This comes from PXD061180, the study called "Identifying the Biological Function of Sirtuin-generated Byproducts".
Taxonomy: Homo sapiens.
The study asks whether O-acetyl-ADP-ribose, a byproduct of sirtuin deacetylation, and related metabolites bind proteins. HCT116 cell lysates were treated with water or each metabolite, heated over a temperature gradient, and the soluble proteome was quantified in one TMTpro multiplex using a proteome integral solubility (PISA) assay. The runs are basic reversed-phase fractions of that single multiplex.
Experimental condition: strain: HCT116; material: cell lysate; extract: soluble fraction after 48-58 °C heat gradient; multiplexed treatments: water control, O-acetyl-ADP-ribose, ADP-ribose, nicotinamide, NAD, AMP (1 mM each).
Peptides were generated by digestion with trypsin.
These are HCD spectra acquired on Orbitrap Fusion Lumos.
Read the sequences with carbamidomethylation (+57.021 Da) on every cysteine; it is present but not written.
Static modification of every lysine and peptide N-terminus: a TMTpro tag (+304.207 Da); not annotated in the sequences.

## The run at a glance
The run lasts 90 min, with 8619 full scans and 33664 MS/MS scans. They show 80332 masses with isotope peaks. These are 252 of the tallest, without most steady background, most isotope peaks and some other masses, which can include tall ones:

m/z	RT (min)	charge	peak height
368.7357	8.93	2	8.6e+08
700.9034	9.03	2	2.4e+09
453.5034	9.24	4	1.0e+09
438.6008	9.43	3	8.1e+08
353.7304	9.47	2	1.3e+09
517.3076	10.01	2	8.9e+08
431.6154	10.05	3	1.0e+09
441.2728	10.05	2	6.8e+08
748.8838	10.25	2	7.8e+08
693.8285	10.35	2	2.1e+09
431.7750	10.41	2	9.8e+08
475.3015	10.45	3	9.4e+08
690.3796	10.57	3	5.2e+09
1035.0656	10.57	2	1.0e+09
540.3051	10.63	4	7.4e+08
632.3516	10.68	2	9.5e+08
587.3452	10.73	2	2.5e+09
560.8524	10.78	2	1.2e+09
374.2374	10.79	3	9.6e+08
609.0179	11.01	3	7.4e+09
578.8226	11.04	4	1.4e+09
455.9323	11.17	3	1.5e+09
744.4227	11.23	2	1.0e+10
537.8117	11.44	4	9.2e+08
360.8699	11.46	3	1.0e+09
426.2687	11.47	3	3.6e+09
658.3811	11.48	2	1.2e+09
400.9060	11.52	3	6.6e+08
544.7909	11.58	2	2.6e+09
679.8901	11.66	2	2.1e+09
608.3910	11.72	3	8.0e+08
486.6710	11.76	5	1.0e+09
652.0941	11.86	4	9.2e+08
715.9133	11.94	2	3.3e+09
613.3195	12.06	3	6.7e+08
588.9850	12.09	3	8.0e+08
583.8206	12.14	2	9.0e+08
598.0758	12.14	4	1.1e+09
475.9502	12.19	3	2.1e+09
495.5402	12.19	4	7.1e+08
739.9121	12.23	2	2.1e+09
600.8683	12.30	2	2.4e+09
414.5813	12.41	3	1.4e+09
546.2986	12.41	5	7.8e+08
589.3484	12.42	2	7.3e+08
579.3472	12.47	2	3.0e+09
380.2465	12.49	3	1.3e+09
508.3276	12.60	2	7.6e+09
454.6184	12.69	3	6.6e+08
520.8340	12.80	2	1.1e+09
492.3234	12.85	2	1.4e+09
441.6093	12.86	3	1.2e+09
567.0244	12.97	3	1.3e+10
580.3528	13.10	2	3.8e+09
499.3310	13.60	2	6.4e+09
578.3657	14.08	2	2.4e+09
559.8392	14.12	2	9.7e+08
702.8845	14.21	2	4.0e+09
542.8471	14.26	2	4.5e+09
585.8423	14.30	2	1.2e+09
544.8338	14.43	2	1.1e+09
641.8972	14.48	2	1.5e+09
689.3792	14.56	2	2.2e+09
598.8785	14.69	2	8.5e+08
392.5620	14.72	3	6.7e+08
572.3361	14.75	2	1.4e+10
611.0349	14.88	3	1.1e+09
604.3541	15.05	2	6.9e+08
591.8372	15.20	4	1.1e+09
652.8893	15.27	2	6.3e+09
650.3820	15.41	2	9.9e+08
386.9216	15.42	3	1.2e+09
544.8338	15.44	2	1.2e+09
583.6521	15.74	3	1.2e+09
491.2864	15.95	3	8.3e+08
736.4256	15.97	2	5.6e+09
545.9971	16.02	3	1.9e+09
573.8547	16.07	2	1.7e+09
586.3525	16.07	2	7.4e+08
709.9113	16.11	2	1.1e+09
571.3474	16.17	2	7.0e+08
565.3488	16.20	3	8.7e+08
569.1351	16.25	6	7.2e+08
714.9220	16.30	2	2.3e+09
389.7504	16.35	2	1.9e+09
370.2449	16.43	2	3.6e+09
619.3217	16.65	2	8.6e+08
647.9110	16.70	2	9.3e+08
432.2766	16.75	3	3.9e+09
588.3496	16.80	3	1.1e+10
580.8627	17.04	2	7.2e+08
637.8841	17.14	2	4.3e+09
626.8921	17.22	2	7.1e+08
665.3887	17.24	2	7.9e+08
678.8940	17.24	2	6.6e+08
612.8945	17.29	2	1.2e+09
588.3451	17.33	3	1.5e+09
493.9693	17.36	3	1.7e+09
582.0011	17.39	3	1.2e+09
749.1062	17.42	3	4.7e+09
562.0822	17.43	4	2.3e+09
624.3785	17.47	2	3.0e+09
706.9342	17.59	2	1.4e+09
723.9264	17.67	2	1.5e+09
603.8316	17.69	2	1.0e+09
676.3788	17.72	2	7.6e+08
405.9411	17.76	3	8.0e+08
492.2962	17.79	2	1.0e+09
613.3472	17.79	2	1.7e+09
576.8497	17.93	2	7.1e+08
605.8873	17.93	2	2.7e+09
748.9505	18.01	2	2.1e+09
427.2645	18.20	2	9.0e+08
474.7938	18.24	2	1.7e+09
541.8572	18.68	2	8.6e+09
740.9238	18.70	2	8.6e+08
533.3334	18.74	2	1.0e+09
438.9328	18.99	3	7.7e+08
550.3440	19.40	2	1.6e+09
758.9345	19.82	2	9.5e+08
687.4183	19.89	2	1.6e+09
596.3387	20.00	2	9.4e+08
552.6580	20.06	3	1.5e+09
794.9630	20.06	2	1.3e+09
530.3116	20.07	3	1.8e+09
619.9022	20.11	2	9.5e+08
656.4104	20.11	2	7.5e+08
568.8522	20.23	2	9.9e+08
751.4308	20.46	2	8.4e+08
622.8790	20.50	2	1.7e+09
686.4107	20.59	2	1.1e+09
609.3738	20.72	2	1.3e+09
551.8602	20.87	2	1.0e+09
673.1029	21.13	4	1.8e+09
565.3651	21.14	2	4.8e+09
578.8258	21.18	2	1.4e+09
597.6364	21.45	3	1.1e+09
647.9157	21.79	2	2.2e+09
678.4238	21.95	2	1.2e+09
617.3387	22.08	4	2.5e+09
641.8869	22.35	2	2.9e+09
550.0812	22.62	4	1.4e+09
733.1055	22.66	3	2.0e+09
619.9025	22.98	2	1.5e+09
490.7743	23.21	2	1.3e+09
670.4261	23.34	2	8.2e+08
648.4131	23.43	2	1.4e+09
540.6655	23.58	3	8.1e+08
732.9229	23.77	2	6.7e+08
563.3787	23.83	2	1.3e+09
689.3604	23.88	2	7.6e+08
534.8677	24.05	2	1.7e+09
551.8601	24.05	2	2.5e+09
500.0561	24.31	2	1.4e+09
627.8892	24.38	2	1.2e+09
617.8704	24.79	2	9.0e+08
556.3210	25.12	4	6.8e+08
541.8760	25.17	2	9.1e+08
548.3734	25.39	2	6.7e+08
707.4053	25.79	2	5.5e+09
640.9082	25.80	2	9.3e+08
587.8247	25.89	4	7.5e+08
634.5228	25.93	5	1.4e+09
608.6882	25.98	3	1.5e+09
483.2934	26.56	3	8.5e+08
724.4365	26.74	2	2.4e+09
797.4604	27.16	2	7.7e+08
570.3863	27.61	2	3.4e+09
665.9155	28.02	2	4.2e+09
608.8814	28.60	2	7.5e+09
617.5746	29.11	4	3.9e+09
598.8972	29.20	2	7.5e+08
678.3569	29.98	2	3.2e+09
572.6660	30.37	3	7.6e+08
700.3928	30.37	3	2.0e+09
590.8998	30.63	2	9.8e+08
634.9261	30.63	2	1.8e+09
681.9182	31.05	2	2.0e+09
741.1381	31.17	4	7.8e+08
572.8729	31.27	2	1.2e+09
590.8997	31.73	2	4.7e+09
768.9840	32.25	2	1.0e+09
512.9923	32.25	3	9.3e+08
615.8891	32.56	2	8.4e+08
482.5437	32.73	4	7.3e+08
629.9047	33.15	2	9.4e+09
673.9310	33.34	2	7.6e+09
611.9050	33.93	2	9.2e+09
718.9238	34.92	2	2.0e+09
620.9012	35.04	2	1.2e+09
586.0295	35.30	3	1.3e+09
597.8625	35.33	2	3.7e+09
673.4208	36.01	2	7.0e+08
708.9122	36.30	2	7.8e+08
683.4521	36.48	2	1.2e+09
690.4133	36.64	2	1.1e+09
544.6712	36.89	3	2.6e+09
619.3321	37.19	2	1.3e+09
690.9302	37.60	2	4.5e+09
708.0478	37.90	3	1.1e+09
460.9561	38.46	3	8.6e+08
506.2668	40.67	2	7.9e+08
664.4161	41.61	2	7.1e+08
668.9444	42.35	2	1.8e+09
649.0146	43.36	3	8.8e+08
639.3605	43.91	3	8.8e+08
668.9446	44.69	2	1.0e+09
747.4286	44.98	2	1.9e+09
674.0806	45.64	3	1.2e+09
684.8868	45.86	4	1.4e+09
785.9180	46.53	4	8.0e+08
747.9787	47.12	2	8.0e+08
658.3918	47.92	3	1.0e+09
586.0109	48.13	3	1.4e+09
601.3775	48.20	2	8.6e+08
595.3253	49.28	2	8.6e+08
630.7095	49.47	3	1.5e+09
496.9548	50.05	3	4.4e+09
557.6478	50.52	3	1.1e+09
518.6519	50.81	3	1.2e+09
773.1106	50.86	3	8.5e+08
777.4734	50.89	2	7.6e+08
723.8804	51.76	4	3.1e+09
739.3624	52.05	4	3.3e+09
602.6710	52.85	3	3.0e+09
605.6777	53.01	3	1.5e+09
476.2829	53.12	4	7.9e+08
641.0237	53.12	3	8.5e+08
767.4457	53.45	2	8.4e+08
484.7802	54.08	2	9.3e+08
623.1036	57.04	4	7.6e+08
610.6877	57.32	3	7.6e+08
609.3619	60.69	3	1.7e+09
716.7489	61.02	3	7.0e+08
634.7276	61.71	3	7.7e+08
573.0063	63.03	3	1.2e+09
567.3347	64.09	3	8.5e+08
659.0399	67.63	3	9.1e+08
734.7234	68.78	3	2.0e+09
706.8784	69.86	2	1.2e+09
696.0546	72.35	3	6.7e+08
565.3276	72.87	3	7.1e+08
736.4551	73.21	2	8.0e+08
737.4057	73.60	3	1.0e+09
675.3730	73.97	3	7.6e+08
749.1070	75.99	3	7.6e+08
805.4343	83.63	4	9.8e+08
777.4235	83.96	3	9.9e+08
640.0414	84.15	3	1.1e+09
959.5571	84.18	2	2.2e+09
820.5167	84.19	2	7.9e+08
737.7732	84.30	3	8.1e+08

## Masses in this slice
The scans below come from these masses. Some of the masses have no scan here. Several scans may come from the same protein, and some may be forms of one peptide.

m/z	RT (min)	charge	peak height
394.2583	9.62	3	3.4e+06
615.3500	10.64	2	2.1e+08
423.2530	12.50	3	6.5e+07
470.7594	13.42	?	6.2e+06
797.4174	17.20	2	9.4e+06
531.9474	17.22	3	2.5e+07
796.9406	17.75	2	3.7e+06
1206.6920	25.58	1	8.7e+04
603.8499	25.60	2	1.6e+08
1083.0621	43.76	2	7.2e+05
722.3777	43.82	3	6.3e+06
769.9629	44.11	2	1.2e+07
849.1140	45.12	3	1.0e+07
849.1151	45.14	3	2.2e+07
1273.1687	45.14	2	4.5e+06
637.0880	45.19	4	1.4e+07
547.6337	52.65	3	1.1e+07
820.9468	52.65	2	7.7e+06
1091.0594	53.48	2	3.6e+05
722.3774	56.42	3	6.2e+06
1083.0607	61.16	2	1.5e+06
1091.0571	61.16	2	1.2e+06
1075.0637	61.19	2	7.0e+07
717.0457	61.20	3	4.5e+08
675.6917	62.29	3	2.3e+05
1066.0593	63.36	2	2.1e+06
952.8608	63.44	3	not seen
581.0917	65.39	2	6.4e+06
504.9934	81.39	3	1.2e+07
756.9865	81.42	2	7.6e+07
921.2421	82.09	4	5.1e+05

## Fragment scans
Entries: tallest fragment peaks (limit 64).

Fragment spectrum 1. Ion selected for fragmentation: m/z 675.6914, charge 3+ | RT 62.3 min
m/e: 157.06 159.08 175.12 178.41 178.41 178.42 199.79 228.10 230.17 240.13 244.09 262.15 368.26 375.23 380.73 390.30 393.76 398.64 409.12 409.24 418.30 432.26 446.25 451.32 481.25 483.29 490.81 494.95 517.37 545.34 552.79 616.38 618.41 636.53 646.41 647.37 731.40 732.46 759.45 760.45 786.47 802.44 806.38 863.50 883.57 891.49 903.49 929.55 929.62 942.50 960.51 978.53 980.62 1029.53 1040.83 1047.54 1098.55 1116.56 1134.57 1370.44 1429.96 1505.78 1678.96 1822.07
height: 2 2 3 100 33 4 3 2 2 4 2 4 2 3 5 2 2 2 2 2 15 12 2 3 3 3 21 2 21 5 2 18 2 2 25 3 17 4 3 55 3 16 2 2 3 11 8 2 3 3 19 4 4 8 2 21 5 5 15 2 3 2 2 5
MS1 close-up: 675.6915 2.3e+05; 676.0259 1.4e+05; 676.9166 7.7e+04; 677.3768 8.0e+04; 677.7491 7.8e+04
Peptide: LVENMSSGTADALGLSR - high, 99%
Source protein: PRKCA-binding protein (PICK1, Q9NRD5)
Explained peaks: 175.12 is y1, 262.15 is y2, 375.23 is y3, 432.26 is y4, 545.34 is y5, 616.38 is y6, 731.40 is y7, 802.44 is y8, 903.49 is y9, 960.51 is y10, 1047.54 is y11, 1134.57 is y12, 418.30 is b1, 517.37 is b2, 646.41 is b3, 760.45 is b4, 891.49 is b5, 978.53 is b6, 942.50 is y10-H2O, 1029.53 is y11-H2O, 1116.56 is y12-H2O, 390.30 is a1, 618.41 is a3, 732.46 is a4, 863.50 is a5, 159.08 is int(GT), 244.09 is int(EN)

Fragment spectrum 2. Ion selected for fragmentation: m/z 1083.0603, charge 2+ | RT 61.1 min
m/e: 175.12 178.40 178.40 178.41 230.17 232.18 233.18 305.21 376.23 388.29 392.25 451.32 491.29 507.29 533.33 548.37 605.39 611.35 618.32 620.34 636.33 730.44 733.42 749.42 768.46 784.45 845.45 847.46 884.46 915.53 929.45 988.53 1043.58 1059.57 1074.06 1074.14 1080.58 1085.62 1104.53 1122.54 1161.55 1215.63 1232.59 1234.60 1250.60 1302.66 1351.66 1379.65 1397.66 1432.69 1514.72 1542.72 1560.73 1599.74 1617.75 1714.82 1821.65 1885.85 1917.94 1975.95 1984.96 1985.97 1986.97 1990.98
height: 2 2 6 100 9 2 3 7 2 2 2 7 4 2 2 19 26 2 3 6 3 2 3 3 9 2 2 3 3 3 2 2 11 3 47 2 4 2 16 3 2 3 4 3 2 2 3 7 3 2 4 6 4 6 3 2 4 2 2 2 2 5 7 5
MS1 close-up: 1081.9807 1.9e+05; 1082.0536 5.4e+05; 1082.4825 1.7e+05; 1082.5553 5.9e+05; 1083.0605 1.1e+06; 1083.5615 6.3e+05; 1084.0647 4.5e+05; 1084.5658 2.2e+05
Peptide: W(ox)ELNSGDGAFYGPK - medium, 65%; alternatively something unlisted - very low, 35%
Source protein: Threonine--tRNA ligase 1, cytoplasmic (TARS1, P26639), if the peptide is right
Explained peaks: 451.32 is y1, 548.37 is y2, 605.39 is y3, 768.46 is y4, 915.53 is y5, 1043.58 is y7, 1215.63 is y9, 1302.66 is y10, 507.29 is b1, 636.33 is b2, 749.42 is b3, 1122.54 is b7, 1250.60 is b9, 1397.66 is b10, 1560.73 is b11, 1617.75 is b12, 1714.82 is b13, 618.32 is b2-H2O, 845.45 is b4-H2O, 1104.53 is b7-H2O, 1161.55 is b8-H2O, 1232.59 is b9-H2O, 1379.65 is b10-H2O, 1542.72 is b11-H2O, 1599.74 is b12-H2O, 1074.06 is precursor-H2O^2+, 305.21 is intact tag

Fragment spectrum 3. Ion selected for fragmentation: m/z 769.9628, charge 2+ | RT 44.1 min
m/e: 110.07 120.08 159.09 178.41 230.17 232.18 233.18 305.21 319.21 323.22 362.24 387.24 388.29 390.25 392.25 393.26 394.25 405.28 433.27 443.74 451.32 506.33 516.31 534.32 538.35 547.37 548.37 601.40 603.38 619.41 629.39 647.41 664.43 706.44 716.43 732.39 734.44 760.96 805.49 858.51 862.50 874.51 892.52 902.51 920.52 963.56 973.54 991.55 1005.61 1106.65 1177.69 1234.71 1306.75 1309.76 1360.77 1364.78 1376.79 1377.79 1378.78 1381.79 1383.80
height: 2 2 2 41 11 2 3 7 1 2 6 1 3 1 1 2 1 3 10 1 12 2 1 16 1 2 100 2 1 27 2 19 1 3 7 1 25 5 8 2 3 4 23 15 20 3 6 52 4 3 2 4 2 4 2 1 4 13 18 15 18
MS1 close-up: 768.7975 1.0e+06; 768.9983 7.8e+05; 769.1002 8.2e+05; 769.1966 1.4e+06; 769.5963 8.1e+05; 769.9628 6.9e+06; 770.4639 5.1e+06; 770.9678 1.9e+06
Peptide: GATLSWAPK - high, 99%
Source protein: Rho GTPase-activating protein 27 (ARHGAP27, Q6ZUM4)
Explained peaks: 451.32 is y1, 548.37 is y2, 619.41 is y3, 805.49 is y4, 892.52 is y5, 1005.61 is y6, 1106.65 is y7, 1177.69 is y8, 362.24 is b1, 433.27 is b2, 534.32 is b3, 647.41 is b4, 734.44 is b5, 920.52 is b6, 991.55 is b7, 601.40 is y3-H2O, 874.51 is y5-H2O, 516.31 is b3-H2O, 629.39 is b4-H2O, 716.43 is b5-H2O, 902.51 is b6-H2O, 973.54 is b7-H2O, 405.28 is a2, 506.33 is a3, 706.44 is a5, 963.56 is a7, 760.96 is precursor-H2O^2+, 159.09 is imm. W, 305.21 is intact tag

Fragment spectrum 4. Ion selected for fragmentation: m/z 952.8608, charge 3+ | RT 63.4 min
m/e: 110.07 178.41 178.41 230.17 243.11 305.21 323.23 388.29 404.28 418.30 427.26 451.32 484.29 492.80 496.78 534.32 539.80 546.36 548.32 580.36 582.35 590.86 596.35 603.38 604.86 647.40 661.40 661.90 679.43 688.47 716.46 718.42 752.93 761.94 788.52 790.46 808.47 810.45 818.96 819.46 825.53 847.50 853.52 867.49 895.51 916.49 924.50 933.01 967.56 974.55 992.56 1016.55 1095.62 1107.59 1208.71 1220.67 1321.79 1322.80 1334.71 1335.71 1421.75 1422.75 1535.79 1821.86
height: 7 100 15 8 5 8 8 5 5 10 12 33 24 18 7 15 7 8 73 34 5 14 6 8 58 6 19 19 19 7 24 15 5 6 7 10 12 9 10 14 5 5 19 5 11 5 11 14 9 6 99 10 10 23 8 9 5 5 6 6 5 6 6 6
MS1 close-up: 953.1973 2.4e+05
Peptide: LQGLHNQLLNSNLDPSEVEK - high, 99%
Source protein: Valine--tRNA ligase (VARS1, P26640)
Explained peaks: 451.32 is y1, 580.36 is y2, 679.43 is y3, 808.47 is y4, 895.51 is y5, 992.56 is y6, 496.78 is y6^2+, 1107.59 is y7, 1220.67 is y8, 1334.71 is y9, 1421.75 is y10, 1535.79 is y11, 418.30 is b1, 546.36 is b2, 603.38 is b3, 716.46 is b4, 853.52 is b5, 427.26 is b5^2+, 967.56 is b6, 484.29 is b6^2+, 1095.62 is b7, 548.32 is b7^2+, 1208.71 is b8, 604.86 is b8^2+, 1321.79 is b9, 661.40 is b9^2+, 718.42 is b10^2+, 761.94 is b11^2+, 818.96 is b12^2+, 933.01 is b14^2+, 790.46 is y4-H2O, 974.55 is y6-H2O, 539.80 is b7-NH3^2+, 596.35 is b8-NH3^2+, 752.93 is b11-H2O^2+, 810.45 is b12-NH3^2+, 924.50 is b14-NH3^2+, 1016.55 is b16-NH3^2+, 688.47 is a4, 825.53 is a5, 243.11 is int(NQ), 110.07 is imm. H, 305.21 is intact tag, 661.90 is b9^2+ 13C, 819.46 is b12^2+ 13C, 1322.80 is b9 13C, 1335.71 is y9 13C, 1422.75 is y10 13C

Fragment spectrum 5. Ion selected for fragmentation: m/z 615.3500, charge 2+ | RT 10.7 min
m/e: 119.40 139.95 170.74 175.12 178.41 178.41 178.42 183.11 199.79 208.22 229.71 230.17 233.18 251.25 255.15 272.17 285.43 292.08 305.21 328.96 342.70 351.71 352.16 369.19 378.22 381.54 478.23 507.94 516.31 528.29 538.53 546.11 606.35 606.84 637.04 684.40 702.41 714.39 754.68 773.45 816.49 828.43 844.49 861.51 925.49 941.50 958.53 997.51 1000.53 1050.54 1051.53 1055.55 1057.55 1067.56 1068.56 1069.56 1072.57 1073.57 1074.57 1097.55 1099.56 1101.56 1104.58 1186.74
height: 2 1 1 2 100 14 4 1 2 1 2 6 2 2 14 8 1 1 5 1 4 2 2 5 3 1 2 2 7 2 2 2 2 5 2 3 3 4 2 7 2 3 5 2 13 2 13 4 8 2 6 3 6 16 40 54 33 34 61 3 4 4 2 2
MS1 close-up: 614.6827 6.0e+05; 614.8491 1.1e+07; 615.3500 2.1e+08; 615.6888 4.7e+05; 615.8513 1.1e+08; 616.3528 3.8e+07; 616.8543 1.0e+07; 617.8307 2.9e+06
Peptide: PNVSAANPR - high, 99%
Source protein: Valine--tRNA ligase (VARS1, P26640)
Explained peaks: 175.12 is y1, 272.17 is y2, 528.29 is y5, 714.39 is y7, 828.43 is y8, 516.31 is b2, 702.41 is b4, 773.45 is b5, 844.49 is b6, 958.53 is b7, 255.15 is y2-NH3, 369.19 is y3-NH3, 684.40 is b4-H2O, 941.50 is b7-NH3, 816.49 is a6, 606.35 is precursor-H2O^2+, 606.84 is precursor-NH3^2+, 305.21 is intact tag

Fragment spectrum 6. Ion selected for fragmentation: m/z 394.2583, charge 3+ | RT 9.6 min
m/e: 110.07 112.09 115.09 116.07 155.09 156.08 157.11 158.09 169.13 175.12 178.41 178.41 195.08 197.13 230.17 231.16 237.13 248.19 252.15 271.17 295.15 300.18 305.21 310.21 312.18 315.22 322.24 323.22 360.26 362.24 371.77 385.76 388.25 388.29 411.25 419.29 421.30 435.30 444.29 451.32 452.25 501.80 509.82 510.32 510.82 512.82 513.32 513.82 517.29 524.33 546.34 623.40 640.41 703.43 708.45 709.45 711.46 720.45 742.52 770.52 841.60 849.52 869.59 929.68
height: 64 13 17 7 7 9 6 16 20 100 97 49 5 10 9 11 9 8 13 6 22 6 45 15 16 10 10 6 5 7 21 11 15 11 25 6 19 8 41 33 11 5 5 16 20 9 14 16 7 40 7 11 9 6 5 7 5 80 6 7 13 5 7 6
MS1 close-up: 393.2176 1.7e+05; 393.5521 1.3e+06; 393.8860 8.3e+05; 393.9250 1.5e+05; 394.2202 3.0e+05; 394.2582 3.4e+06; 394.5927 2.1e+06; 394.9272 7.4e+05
Peptide: RPVIVHR - high, 99%
Source protein: Threonine--tRNA ligase 1, cytoplasmic (TARS1, P26639)
Explained peaks: 175.12 is y1, 312.18 is y2, 411.25 is y3, 524.33 is y4, 623.40 is y5, 720.45 is y6, 231.16 is b1^2+, 770.52 is b4, 385.76 is b4^2+, 869.59 is b5, 435.30 is b5^2+, 157.11 is y1-H2O, 158.09 is y1-NH3, 295.15 is y2-NH3, 703.43 is y6-NH3, 271.17 is b2-NH3^2+, 640.41 is b3-NH3, 742.52 is a4, 841.60 is a5, 388.25 is precursor-H2O^3+, 169.13 is int(PV-CO), 197.13 is int(PV), 237.13 is int(VH), 310.21 is int(PVI), 546.34 is int(PVIVH), 110.07 is imm. H, 112.09 is imm. R-NH3, 305.21 is intact tag

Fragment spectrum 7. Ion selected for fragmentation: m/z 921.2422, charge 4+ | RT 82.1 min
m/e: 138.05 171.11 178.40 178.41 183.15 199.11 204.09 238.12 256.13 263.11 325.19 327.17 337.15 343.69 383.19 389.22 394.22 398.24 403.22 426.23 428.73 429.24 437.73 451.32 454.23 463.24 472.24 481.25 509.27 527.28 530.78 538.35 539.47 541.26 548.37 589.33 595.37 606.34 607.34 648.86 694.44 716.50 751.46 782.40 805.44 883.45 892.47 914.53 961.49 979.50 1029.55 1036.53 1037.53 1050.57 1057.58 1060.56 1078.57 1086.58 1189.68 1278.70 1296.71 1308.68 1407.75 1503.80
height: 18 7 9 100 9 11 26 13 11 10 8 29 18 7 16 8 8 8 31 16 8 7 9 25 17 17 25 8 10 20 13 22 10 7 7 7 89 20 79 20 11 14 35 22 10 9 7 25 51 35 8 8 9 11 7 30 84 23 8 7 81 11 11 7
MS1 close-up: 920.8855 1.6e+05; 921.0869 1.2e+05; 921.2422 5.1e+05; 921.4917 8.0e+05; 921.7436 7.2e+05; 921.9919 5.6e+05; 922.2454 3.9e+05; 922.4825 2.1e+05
Peptide: SNTPTSSVPSAAVTPLNESLQPLGDYGVGSK - high, 99%
Source protein: C-Jun-amino-terminal kinase-interacting protein 3 (MAPK8IP3, Q9UPT6)
Explained peaks: 451.32 is y1, 538.35 is y2, 595.37 is y3, 694.44 is y4, 751.46 is y5, 914.53 is y6, 1029.55 is y7, 1086.58 is y8, 1296.71 is y10, 648.86 is y10^2+, 607.34 is b3, 805.44 is b5, 892.47 is b6, 979.50 is b7, 1078.57 is b8, 1503.80 is b13, 1278.70 is y10-H2O, 1407.75 is y11-NH3, 589.33 is b3-H2O, 961.49 is b7-H2O, 1060.56 is b8-H2O, 1050.57 is a8, 171.11 is int(AV), 199.11 is int(TP), 238.12 is int(PSA-H2O), 256.13 is int(PSA), 325.19 is int(PLN), 327.17 is int(PSAA), 383.19 is int(PLGD), 426.23 is int(TPLN), 454.23 is int(PLNE), 472.24 is int(PTSSV), 527.28 is int(PSAAVT), 541.26 is int(PLNES)

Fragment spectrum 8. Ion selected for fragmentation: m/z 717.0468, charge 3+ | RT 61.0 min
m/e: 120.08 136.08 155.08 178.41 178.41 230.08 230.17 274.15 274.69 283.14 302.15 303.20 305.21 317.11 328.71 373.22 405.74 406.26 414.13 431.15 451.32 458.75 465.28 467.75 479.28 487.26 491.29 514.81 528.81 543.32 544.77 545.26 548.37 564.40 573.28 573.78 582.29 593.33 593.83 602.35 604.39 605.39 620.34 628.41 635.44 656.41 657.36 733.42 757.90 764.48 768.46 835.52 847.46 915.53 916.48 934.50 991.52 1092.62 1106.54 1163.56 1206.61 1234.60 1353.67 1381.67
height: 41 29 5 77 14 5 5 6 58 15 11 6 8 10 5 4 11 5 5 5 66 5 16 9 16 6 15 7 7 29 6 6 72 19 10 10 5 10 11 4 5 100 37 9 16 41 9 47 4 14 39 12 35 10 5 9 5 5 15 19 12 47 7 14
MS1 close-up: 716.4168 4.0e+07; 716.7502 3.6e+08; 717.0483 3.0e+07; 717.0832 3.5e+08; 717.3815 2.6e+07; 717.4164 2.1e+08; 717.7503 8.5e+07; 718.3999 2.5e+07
Peptide: WELNSGDGAFYGPK - high, 99%
Source protein: Threonine--tRNA ligase 1, cytoplasmic (TARS1, P26639)
Explained peaks: 451.32 is y1, 548.37 is y2, 274.69 is y2^2+, 605.39 is y3, 303.20 is y3^2+, 768.46 is y4, 915.53 is y5, 491.29 is b1, 620.34 is b2, 733.42 is b3, 847.46 is b4, 934.50 is b5, 991.52 is b6, 1106.54 is b7, 1163.56 is b8, 1234.60 is b9, 1381.67 is b10, 916.48 is b5-H2O, 1206.61 is a9, 1353.67 is a10, 155.08 is int(GP), 230.08 is int(GDG), 317.11 is int(SGDG), 120.08 is imm. F, 136.08 is imm. Y, 305.21 is intact tag
Looks chimeric with: THLPGFVEQAEALK [z=3] - 543.32 is b2, 564.40 is y2, 635.44 is y3, 656.41 is b3, 764.48 is y4, 835.52 is y5, 1092.62 is y7

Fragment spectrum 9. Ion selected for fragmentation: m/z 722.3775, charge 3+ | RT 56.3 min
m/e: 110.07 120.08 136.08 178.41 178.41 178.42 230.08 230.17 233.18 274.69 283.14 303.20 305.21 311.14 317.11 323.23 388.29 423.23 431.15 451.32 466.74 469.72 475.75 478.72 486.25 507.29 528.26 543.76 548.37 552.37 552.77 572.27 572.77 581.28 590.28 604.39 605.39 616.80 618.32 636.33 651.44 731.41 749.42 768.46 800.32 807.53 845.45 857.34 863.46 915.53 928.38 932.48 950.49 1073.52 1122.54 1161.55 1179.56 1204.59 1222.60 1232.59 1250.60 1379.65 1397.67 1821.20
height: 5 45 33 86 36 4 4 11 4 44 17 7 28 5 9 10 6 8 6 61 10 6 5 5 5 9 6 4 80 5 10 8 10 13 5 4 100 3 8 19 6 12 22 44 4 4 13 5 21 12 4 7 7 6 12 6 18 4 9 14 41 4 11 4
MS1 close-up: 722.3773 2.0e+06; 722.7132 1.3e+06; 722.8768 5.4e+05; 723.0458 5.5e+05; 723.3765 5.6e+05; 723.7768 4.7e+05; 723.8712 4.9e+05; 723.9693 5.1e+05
Relative to scan 8, this peptide measures about 15.99 Da heavier. Recurring here: scan 8's y1, y2, y2^2+, y3, y3^2+, y4 and y5. Moved by the same mass: scan 8's b1 to 507.29, b2 to 636.33, b3 to 749.42, b4 to 863.46, b5 to 950.49.
Peptide: W(ox)ELNSGDGAFYGPK - fairly high, 90%
Source protein: Threonine--tRNA ligase 1, cytoplasmic (TARS1, P26639)
Explained peaks: 451.32 is y1, 548.37 is y2, 274.69 is y2^2+, 605.39 is y3, 303.20 is y3^2+, 768.46 is y4, 915.53 is y5, 507.29 is b1, 636.33 is b2, 749.42 is b3, 863.46 is b4, 950.49 is b5, 1122.54 is b7, 1179.56 is b8, 1250.60 is b9, 1397.67 is b10, 618.32 is b2-H2O, 731.41 is b3-H2O, 845.45 is b4-H2O, 932.48 is b5-H2O, 1161.55 is b8-H2O, 1232.59 is b9-H2O, 1379.65 is b10-H2O, 1222.60 is a9, 230.08 is int(GDG), 283.14 is int(FY-CO), 311.14 is int(FY), 317.11 is int(SGDG), 120.08 is imm. F, 136.08 is imm. Y, 305.21 is intact tag

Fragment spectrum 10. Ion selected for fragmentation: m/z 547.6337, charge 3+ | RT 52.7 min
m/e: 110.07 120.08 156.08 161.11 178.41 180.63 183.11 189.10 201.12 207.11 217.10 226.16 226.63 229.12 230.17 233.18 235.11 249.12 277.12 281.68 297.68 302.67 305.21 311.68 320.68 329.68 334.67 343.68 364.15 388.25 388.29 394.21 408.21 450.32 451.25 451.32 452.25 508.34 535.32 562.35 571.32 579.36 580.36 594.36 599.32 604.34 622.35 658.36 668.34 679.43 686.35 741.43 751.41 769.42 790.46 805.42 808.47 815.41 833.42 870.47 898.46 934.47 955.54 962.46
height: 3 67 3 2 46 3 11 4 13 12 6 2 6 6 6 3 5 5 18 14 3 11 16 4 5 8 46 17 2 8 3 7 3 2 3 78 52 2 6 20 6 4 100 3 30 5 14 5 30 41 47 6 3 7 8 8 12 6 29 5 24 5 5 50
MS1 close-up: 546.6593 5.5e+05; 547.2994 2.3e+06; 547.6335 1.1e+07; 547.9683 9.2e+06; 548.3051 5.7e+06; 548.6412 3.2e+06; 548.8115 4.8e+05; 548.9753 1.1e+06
Peptide: M(ox)FSFEVEK - high, 99%
Source protein: Threonine--tRNA ligase 1, cytoplasmic (TARS1, P26639)
Explained peaks: 451.32 is y1, 226.16 is y1^2+, 580.36 is y2, 679.43 is y3, 808.47 is y4, 955.54 is y5, 452.25 is b1, 599.32 is b2, 686.35 is b3, 833.42 is b4, 962.46 is b5, 562.35 is y2-H2O, 281.68 is y2-H2O^2+, 790.46 is y4-H2O, 535.32 is b2-CH4SO, 622.35 is b3-CH4SO, 668.34 is b3-H2O, 769.42 is b4-CH4SO, 815.41 is b4-H2O, 898.46 is b5-CH4SO, 571.32 is a2, 658.36 is a3, 805.42 is a4, 934.47 is a5, 201.12 is int(EV-CO), 207.11 is int(FS-CO), 217.10 is int(FS-H2O), 229.12 is int(EV), 235.11 is int(FS), 249.12 is int(FE-CO), 277.12 is int(FE), 364.15 is int(SFE), 120.08 is imm. F, 305.21 is intact tag

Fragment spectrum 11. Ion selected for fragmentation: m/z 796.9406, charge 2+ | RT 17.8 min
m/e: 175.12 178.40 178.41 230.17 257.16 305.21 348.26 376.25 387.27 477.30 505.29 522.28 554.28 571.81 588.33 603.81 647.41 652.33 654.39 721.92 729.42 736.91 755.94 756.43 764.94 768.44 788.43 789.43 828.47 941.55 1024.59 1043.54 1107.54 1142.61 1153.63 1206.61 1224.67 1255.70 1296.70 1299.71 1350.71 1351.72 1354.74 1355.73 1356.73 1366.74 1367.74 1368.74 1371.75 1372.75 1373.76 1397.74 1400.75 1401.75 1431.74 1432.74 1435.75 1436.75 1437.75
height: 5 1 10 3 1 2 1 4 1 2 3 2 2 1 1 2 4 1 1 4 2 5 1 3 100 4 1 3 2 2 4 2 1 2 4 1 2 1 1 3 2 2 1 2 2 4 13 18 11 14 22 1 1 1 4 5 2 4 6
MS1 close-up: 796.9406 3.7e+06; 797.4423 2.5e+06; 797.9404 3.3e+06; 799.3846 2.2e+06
Peptide: AEM(ox)INNNVIVR - fairly high, 90%
Source protein: tRNA-splicing endonuclease subunit Sen2 (TSEN2, Q8NCE0)
Explained peaks: 175.12 is y1, 387.27 is y3, 828.47 is y7, 941.55 is y8, 376.25 is b1, 505.29 is b2, 652.33 is b3, 1107.54 is b7, 1206.61 is b8, 257.16 is y2-NH3, 1024.59 is y9-CH4SO, 1153.63 is y10-CH4SO, 588.33 is b3-CH4SO, 1043.54 is b7-CH4SO, 1142.61 is b8-CH4SO, 1255.70 is b9-CH4SO, 1400.75 is b10-H2O, 1401.75 is b10-NH3, 348.26 is a1, 477.30 is a2, 764.94 is precursor-CH4SO^2+, 788.43 is precursor-NH3^2+, 305.21 is intact tag

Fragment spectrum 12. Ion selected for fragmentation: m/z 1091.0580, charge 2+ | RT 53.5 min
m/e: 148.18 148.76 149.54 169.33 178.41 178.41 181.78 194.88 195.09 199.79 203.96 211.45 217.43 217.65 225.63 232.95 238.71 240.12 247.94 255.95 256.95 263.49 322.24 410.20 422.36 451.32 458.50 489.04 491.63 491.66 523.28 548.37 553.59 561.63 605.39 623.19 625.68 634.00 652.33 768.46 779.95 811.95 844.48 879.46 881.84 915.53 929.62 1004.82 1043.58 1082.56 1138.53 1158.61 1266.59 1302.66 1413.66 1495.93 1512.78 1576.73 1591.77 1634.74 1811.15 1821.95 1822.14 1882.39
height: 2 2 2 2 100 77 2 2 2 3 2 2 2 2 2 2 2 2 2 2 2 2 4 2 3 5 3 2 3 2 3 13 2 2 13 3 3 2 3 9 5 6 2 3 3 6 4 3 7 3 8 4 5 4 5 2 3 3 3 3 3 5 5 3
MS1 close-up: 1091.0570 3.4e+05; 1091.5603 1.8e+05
Against scan 8, the neutral mass is about 31.98 Da heavier. The peaks in common include that scan's y1, y2, y3, y4 and y5. Moved by the same mass: that scan's b1 to 523.28, b2 to 652.33, b4 to 879.46, b7 to 1138.53, b9 to 1266.59.
Peptide: W(diox)ELNSGDGAFYGPK - fairly high, 90%
Source protein: Threonine--tRNA ligase 1, cytoplasmic (TARS1, P26639)
Explained peaks: 451.32 is y1, 548.37 is y2, 605.39 is y3, 768.46 is y4, 915.53 is y5, 1043.58 is y7, 1158.61 is y8, 1302.66 is y10, 523.28 is b1, 652.33 is b2, 879.46 is b4, 1138.53 is b7, 1266.59 is b9, 1413.66 is b10, 1576.73 is b11, 1082.56 is precursor-NH3^2+

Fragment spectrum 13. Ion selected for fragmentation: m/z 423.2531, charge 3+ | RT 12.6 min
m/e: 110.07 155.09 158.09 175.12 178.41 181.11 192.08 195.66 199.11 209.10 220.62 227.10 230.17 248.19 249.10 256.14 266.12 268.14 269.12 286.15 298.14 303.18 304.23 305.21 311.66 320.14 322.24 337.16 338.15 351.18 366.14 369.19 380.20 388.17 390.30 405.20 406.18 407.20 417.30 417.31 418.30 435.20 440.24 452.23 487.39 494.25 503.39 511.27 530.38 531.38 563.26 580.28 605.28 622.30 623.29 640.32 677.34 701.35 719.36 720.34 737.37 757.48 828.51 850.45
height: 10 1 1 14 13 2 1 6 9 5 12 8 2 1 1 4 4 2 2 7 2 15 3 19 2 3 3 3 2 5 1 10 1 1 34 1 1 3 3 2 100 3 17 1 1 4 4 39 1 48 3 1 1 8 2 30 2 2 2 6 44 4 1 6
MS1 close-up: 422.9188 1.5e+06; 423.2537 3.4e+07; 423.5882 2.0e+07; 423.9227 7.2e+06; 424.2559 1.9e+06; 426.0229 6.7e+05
Peptide: ILPEAHQR - high, 99%
Source protein: Valine--tRNA ligase (VARS1, P26640)
Explained peaks: 175.12 is y1, 303.18 is y2, 440.24 is y3, 220.62 is y3^2+, 511.27 is y4, 256.14 is y4^2+, 640.32 is y5, 737.37 is y6, 369.19 is y6^2+, 850.45 is y7, 418.30 is b1, 531.38 is b2, 757.48 is b4, 828.51 is b5, 158.09 is y1-NH3, 286.15 is y2-NH3, 494.25 is y4-NH3, 622.30 is y5-H2O, 623.29 is y5-NH3, 311.66 is y5-H2O^2+, 719.36 is y6-H2O, 720.34 is y6-NH3, 390.30 is a1, 503.39 is a2, 181.11 is int(AH-CO), 199.11 is int(PE-CO), 209.10 is int(AH), 227.10 is int(PE), 266.12 is int(HQ), 298.14 is int(PEA), 320.14 is int(EAH-H2O), 337.16 is int(AHQ), 338.15 is int(EAH), 435.20 is int(PEAH), 563.26 is int(PEAHQ), 110.07 is imm. H, 305.21 is intact tag

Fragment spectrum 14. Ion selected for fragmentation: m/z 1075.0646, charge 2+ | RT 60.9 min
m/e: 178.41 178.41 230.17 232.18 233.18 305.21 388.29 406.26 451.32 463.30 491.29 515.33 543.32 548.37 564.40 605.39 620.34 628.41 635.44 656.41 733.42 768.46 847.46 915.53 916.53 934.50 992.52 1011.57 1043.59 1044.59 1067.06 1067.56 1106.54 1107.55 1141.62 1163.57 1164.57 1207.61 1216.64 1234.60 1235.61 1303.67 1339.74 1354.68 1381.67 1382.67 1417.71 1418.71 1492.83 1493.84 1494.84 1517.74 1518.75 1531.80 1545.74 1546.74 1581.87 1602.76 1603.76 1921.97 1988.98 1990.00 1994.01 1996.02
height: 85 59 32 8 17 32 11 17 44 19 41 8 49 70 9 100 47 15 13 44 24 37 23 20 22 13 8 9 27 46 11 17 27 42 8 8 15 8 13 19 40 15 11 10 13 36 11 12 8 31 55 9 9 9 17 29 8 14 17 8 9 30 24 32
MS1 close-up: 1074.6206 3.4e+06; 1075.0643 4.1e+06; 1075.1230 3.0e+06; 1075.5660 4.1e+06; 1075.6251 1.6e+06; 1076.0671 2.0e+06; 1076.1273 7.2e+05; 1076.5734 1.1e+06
Same neutral mass as scan 8, in a different charge state and at about the same time. The peaks in common include scan 8's b8, b9, b10, y1, y2, y3, y4 and y5.
Peptide: WELNSGDGAFYGPK - high, 99%
Source protein: Threonine--tRNA ligase 1, cytoplasmic (TARS1, P26639)
Explained peaks: 451.32 is y1, 548.37 is y2, 605.39 is y3, 768.46 is y4, 915.53 is y5, 1043.59 is y7, 491.29 is b1, 620.34 is b2, 733.42 is b3, 847.46 is b4, 934.50 is b5, 1106.54 is b7, 1163.57 is b8, 1234.60 is b9, 1381.67 is b10, 463.30 is a1, 305.21 is intact tag, 916.53 is y5 13C

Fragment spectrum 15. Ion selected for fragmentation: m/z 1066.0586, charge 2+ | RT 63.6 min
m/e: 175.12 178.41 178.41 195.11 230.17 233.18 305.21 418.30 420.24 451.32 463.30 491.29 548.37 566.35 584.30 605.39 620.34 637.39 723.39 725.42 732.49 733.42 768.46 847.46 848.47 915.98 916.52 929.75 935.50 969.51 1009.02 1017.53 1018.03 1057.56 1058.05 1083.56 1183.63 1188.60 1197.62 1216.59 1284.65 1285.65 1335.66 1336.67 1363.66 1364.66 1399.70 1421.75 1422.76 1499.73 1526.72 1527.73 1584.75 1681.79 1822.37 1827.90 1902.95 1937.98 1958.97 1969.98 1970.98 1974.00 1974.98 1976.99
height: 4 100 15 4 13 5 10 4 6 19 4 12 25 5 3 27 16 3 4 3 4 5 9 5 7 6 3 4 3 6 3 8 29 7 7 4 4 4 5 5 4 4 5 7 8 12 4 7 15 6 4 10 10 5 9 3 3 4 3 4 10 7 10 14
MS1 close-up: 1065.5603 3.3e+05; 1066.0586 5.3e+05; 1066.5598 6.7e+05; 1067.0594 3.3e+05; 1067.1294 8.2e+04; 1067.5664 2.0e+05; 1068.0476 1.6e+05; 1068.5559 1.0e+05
Compared with scan 14, this peptide measures about 18.01 Da lighter. The peaks in common include scan 14's b1, b2, b3, b4, y1, y2, y3 and y4. Moved by the same mass: scan 14's b9 to 1216.59, b10 to 1363.66.
Peptide: WELNSGD(-h2o)GAFYGPK - medium, 80%; alternatively something unlisted - very low, 20%
Source protein: Threonine--tRNA ligase 1, cytoplasmic (TARS1, P26639), if the peptide is right
Explained peaks: 451.32 is y1, 548.37 is y2, 605.39 is y3, 768.46 is y4, 1197.62 is y9, 1284.65 is y10, 491.29 is b1, 620.34 is b2, 733.42 is b3, 847.46 is b4, 1216.59 is b9, 1363.66 is b10, 1526.72 is b11, 463.30 is a1, 1188.60 is a9, 1335.66 is a10, 305.21 is intact tag, 1285.65 is y10 13C, 1336.67 is a10 13C, 1364.66 is b10 13C

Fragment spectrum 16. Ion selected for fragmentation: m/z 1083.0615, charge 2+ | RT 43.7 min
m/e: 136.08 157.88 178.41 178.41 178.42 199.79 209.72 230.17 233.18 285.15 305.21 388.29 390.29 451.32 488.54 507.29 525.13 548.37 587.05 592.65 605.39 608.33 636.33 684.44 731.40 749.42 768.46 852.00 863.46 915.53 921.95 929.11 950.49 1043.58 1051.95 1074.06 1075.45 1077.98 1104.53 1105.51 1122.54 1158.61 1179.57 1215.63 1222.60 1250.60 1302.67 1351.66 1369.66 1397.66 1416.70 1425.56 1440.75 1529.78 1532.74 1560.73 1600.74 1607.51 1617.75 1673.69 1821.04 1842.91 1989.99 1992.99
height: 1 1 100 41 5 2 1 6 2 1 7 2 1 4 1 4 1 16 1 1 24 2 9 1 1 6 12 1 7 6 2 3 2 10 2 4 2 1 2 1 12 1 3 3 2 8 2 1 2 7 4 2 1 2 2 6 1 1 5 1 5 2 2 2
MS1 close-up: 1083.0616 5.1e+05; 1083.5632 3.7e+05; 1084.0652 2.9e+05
Same neutral mass as scan 9, in a different charge state, but 13 min earlier. Recurring here: scan 9's b8, b9, b10, y1, y2, y3, y4 and y5.
Peptide: W(ox)ELNSGDGAFYGPK - fairly high, 90%
Source protein: Threonine--tRNA ligase 1, cytoplasmic (TARS1, P26639)
Explained peaks: 451.32 is y1, 548.37 is y2, 605.39 is y3, 768.46 is y4, 915.53 is y5, 1043.58 is y7, 1158.61 is y8, 1215.63 is y9, 1302.67 is y10, 1416.70 is y11, 1529.78 is y12, 507.29 is b1, 636.33 is b2, 749.42 is b3, 863.46 is b4, 950.49 is b5, 1122.54 is b7, 1179.57 is b8, 1250.60 is b9, 1397.66 is b10, 1560.73 is b11, 1617.75 is b12, 731.40 is b3-H2O, 1104.53 is b7-H2O, 1105.51 is b7-NH3, 608.33 is a2, 1222.60 is a9, 1532.74 is a11, 1074.06 is precursor-H2O^2+, 136.08 is imm. Y, 305.21 is intact tag

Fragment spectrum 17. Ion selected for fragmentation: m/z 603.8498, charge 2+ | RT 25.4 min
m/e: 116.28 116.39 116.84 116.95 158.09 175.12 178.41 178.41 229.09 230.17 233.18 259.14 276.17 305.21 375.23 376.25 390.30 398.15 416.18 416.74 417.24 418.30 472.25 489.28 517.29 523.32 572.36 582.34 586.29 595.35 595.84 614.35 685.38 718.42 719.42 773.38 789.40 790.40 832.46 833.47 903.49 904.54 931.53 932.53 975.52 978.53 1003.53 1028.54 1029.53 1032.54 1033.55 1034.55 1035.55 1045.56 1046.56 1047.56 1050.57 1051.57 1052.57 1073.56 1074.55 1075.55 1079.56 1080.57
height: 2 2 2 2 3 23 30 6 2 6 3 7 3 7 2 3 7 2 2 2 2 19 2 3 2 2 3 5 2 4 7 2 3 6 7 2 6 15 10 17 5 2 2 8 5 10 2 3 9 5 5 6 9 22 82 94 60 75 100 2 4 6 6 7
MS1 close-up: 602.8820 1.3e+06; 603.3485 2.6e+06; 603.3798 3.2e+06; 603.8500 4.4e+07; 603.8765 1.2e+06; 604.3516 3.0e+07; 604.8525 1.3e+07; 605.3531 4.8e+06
Peptide: IWNNVTR - fairly high, 90%
Source protein: Valine--tRNA ligase (VARS1, P26640)
Explained peaks: 175.12 is y1, 276.17 is y2, 375.23 is y3, 489.28 is y4, 789.40 is y6, 418.30 is b1, 718.42 is b3, 832.46 is b4, 931.53 is b5, 158.09 is y1-NH3, 259.14 is y2-NH3, 472.25 is y4-NH3, 586.29 is y5-NH3, 390.30 is a1, 305.21 is intact tag

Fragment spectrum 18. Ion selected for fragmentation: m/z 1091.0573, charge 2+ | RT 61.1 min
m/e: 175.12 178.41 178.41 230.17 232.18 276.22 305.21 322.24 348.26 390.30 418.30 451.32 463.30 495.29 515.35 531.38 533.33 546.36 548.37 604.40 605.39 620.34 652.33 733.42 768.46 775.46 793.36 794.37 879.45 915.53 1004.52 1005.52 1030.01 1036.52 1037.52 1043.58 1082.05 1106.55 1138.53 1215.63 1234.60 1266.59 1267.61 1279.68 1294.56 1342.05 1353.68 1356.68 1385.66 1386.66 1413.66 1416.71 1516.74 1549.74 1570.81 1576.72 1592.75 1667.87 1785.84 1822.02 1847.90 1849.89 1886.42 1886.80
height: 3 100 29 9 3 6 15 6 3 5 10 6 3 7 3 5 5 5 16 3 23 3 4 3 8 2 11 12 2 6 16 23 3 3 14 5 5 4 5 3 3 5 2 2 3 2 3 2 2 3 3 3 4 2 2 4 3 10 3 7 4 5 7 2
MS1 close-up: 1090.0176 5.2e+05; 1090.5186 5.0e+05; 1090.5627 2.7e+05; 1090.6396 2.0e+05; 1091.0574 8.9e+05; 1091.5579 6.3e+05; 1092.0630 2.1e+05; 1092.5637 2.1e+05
Same precursor as scan 12, but 8 min later. The peaks in common include scan 12's b10, b11, y1, y2, y3, y4, y5 and y7.
Peptide: W(diox)ELNSGDGAFYGPK - fairly high, 85%; alternatively something unlisted - very low, 15%
Source protein: Threonine--tRNA ligase 1, cytoplasmic (TARS1, P26639)
Explained peaks: 451.32 is y1, 548.37 is y2, 605.39 is y3, 768.46 is y4, 915.53 is y5, 1043.58 is y7, 1215.63 is y9, 1416.71 is y11, 652.33 is b2, 879.45 is b4, 1138.53 is b7, 1266.59 is b9, 1413.66 is b10, 1576.72 is b11, 495.29 is a1, 1385.66 is a10, 1082.05 is precursor-H2O^2+, 305.21 is intact tag, 1386.66 is a10 13C

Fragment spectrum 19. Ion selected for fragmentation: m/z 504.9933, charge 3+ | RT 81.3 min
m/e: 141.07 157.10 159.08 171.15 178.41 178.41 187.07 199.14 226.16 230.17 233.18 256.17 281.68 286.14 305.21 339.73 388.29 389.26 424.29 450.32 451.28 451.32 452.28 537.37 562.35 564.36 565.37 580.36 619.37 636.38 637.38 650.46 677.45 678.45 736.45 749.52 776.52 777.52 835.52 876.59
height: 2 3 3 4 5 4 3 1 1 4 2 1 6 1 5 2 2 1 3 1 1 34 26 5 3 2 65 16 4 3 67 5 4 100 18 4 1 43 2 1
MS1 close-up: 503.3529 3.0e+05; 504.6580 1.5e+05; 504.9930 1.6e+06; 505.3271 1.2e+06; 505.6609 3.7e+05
Peptide: FILVVGEK - high, 99%
Source protein: Threonine--tRNA ligase 1, cytoplasmic (TARS1, P26639) (or a close relative)
Explained peaks: 451.32 is y1, 226.16 is y1^2+, 580.36 is y2, 637.38 is y3, 736.45 is y4, 835.52 is y5, 452.28 is b1, 565.37 is b2, 678.45 is b3, 777.52 is b4, 876.59 is b5, 562.35 is y2-H2O, 281.68 is y2-H2O^2+, 619.37 is y3-H2O, 424.29 is a1, 537.37 is a2, 650.46 is a3, 749.52 is a4, 157.10 is int(VG), 159.08 is int(GE-CO), 171.15 is int(VV-CO), 187.07 is int(GE), 199.14 is int(VV), 256.17 is int(VVG), 286.14 is int(VGE), 305.21 is intact tag

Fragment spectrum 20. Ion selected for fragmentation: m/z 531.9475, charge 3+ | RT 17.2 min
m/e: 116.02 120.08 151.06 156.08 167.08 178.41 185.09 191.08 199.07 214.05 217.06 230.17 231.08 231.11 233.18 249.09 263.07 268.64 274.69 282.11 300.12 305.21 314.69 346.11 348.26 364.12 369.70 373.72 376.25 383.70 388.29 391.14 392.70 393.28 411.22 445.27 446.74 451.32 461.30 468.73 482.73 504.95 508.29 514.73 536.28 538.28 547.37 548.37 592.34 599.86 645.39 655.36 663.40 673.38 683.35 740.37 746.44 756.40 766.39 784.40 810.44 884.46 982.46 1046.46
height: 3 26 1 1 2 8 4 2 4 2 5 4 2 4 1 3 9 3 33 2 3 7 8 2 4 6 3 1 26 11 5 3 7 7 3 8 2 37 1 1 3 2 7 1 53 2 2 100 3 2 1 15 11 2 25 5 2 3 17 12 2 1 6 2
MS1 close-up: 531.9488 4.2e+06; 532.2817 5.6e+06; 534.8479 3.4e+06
Peptide: ACFTM(ox)DPK - high, 99%
Source protein: Valine--tRNA ligase (VARS1, P26640)
Explained peaks: 451.32 is y1, 548.37 is y2, 274.69 is y2^2+, 663.40 is y3, 810.44 is y4, 376.25 is b1, 536.28 is b2, 683.35 is b3, 784.40 is b4, 1046.46 is b6, 645.39 is y3-H2O, 746.44 is y4-CH4SO, 766.39 is b4-H2O, 982.46 is b6-CH4SO, 348.26 is a1, 508.29 is a2, 655.36 is a3, 756.40 is a4, 231.08 is int(TM(ox)-H2O), 249.09 is int(TM(ox)), 263.07 is int(M(ox)D), 346.11 is int(TM(ox)D-H2O), 364.12 is int(TM(ox)D), 120.08 is imm. F, 305.21 is intact tag

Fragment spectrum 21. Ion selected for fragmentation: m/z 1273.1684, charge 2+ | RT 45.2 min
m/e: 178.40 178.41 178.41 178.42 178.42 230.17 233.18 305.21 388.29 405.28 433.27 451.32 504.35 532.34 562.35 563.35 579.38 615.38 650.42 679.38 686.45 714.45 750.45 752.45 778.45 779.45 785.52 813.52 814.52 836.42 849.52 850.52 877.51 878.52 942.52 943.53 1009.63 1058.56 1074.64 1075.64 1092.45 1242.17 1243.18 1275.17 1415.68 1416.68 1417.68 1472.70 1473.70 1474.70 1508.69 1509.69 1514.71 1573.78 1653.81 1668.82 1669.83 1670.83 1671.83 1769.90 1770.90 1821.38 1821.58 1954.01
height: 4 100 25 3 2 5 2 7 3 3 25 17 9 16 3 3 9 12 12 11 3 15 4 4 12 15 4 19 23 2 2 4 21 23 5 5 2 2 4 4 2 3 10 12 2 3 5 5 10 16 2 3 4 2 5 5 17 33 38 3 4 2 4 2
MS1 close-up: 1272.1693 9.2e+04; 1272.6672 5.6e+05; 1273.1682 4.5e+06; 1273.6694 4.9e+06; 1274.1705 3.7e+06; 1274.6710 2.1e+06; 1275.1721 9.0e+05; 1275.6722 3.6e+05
Peptide: QVM(ox)VVPVGPTCDEYAQK - high, 99%
Source protein: Threonine--tRNA ligase 1, cytoplasmic (TARS1, P26639)
Explained peaks: 451.32 is y1, 579.38 is y2, 650.42 is y3, 942.52 is y5, 1415.68 is y9, 1472.70 is y10, 1668.82 is y12, 433.27 is b1, 532.34 is b2, 679.38 is b3, 778.45 is b4, 877.51 is b5, 562.35 is y2-NH3, 615.38 is b3-CH4SO, 714.45 is b4-CH4SO, 813.52 is b5-CH4SO, 1009.63 is b7-CH4SO, 405.28 is a1, 504.35 is a2, 750.45 is a4, 849.52 is a5, 305.21 is intact tag, 878.52 is b5 13C, 943.53 is y5 13C, 1416.68 is y9 13C, 1417.68 is y9 13C2

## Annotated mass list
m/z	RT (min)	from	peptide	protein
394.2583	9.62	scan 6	RPVIVHR	TARS1
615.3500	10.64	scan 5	PNVSAANPR	VARS1
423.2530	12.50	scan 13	ILPEAHQR	VARS1
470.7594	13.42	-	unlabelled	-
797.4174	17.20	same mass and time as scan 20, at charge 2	ACFTM(ox)DPK	VARS1
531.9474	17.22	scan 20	ACFTM(ox)DPK	VARS1
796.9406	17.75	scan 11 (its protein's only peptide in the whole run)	AEM(ox)INNNVIVR	TSEN2 (rests on one peptide)
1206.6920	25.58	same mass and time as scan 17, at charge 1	IWNNVTR	VARS1
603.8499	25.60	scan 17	IWNNVTR	VARS1
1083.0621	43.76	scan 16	W(ox)ELNSGDGAFYGPK	TARS1
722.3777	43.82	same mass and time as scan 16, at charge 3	W(ox)ELNSGDGAFYGPK	TARS1
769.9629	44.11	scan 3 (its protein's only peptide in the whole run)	GATLSWAPK	ARHGAP27 (rests on one peptide)
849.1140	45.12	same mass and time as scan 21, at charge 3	QVM(ox)VVPVGPTCDEYAQK	TARS1
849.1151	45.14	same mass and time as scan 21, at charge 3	QVM(ox)VVPVGPTCDEYAQK	TARS1
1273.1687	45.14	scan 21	QVM(ox)VVPVGPTCDEYAQK	TARS1
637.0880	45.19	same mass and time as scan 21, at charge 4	QVM(ox)VVPVGPTCDEYAQK	TARS1
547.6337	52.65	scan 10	M(ox)FSFEVEK	TARS1
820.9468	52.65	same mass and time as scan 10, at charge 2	M(ox)FSFEVEK	TARS1
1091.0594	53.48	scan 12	W(diox)ELNSGDGAFYGPK	TARS1
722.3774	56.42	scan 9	W(ox)ELNSGDGAFYGPK	TARS1
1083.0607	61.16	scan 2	W(ox)ELNSGDGAFYGPK (uncertain)	TARS1, if the peptide is right
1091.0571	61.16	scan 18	W(diox)ELNSGDGAFYGPK	TARS1
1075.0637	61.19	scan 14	WELNSGDGAFYGPK	TARS1
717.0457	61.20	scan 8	WELNSGDGAFYGPK	TARS1
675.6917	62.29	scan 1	LVENMSSGTADALGLSR	PICK1
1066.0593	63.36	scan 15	WELNSGD(-h2o)GAFYGPK (uncertain)	TARS1, if the peptide is right
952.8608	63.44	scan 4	LQGLHNQLLNSNLDPSEVEK	VARS1
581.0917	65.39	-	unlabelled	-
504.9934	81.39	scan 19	FILVVGEK	TARS1 (or a close relative)
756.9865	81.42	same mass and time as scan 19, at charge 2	FILVVGEK	TARS1 (or a close relative)
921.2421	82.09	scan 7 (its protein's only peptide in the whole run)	SNTPTSSVPSAAVTPLNESLQPLGDYGVGSK	MAPK8IP3 (rests on one peptide)

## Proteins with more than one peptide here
- Scans 4, 5, 13, 17 and 20: 5 peptides of Valine--tRNA ligase (VARS1, P26640). These scans cover residues 183-189, 326-334, 443-450, 700-707 and 882-901 of its 1264 residues.
- Scans 6, 8, 9, 10, 12, 14, 16, 18, 19 and 21: 5 peptides of Threonine--tRNA ligase 1, cytoplasmic (TARS1, P26639). These scans cover residues 396-403, 530-543, 585-591, 620-636 and 672-679 of its 723 residues. 1 of the peptides could also come from a close relative. Scans 2 and 15 may belong here too.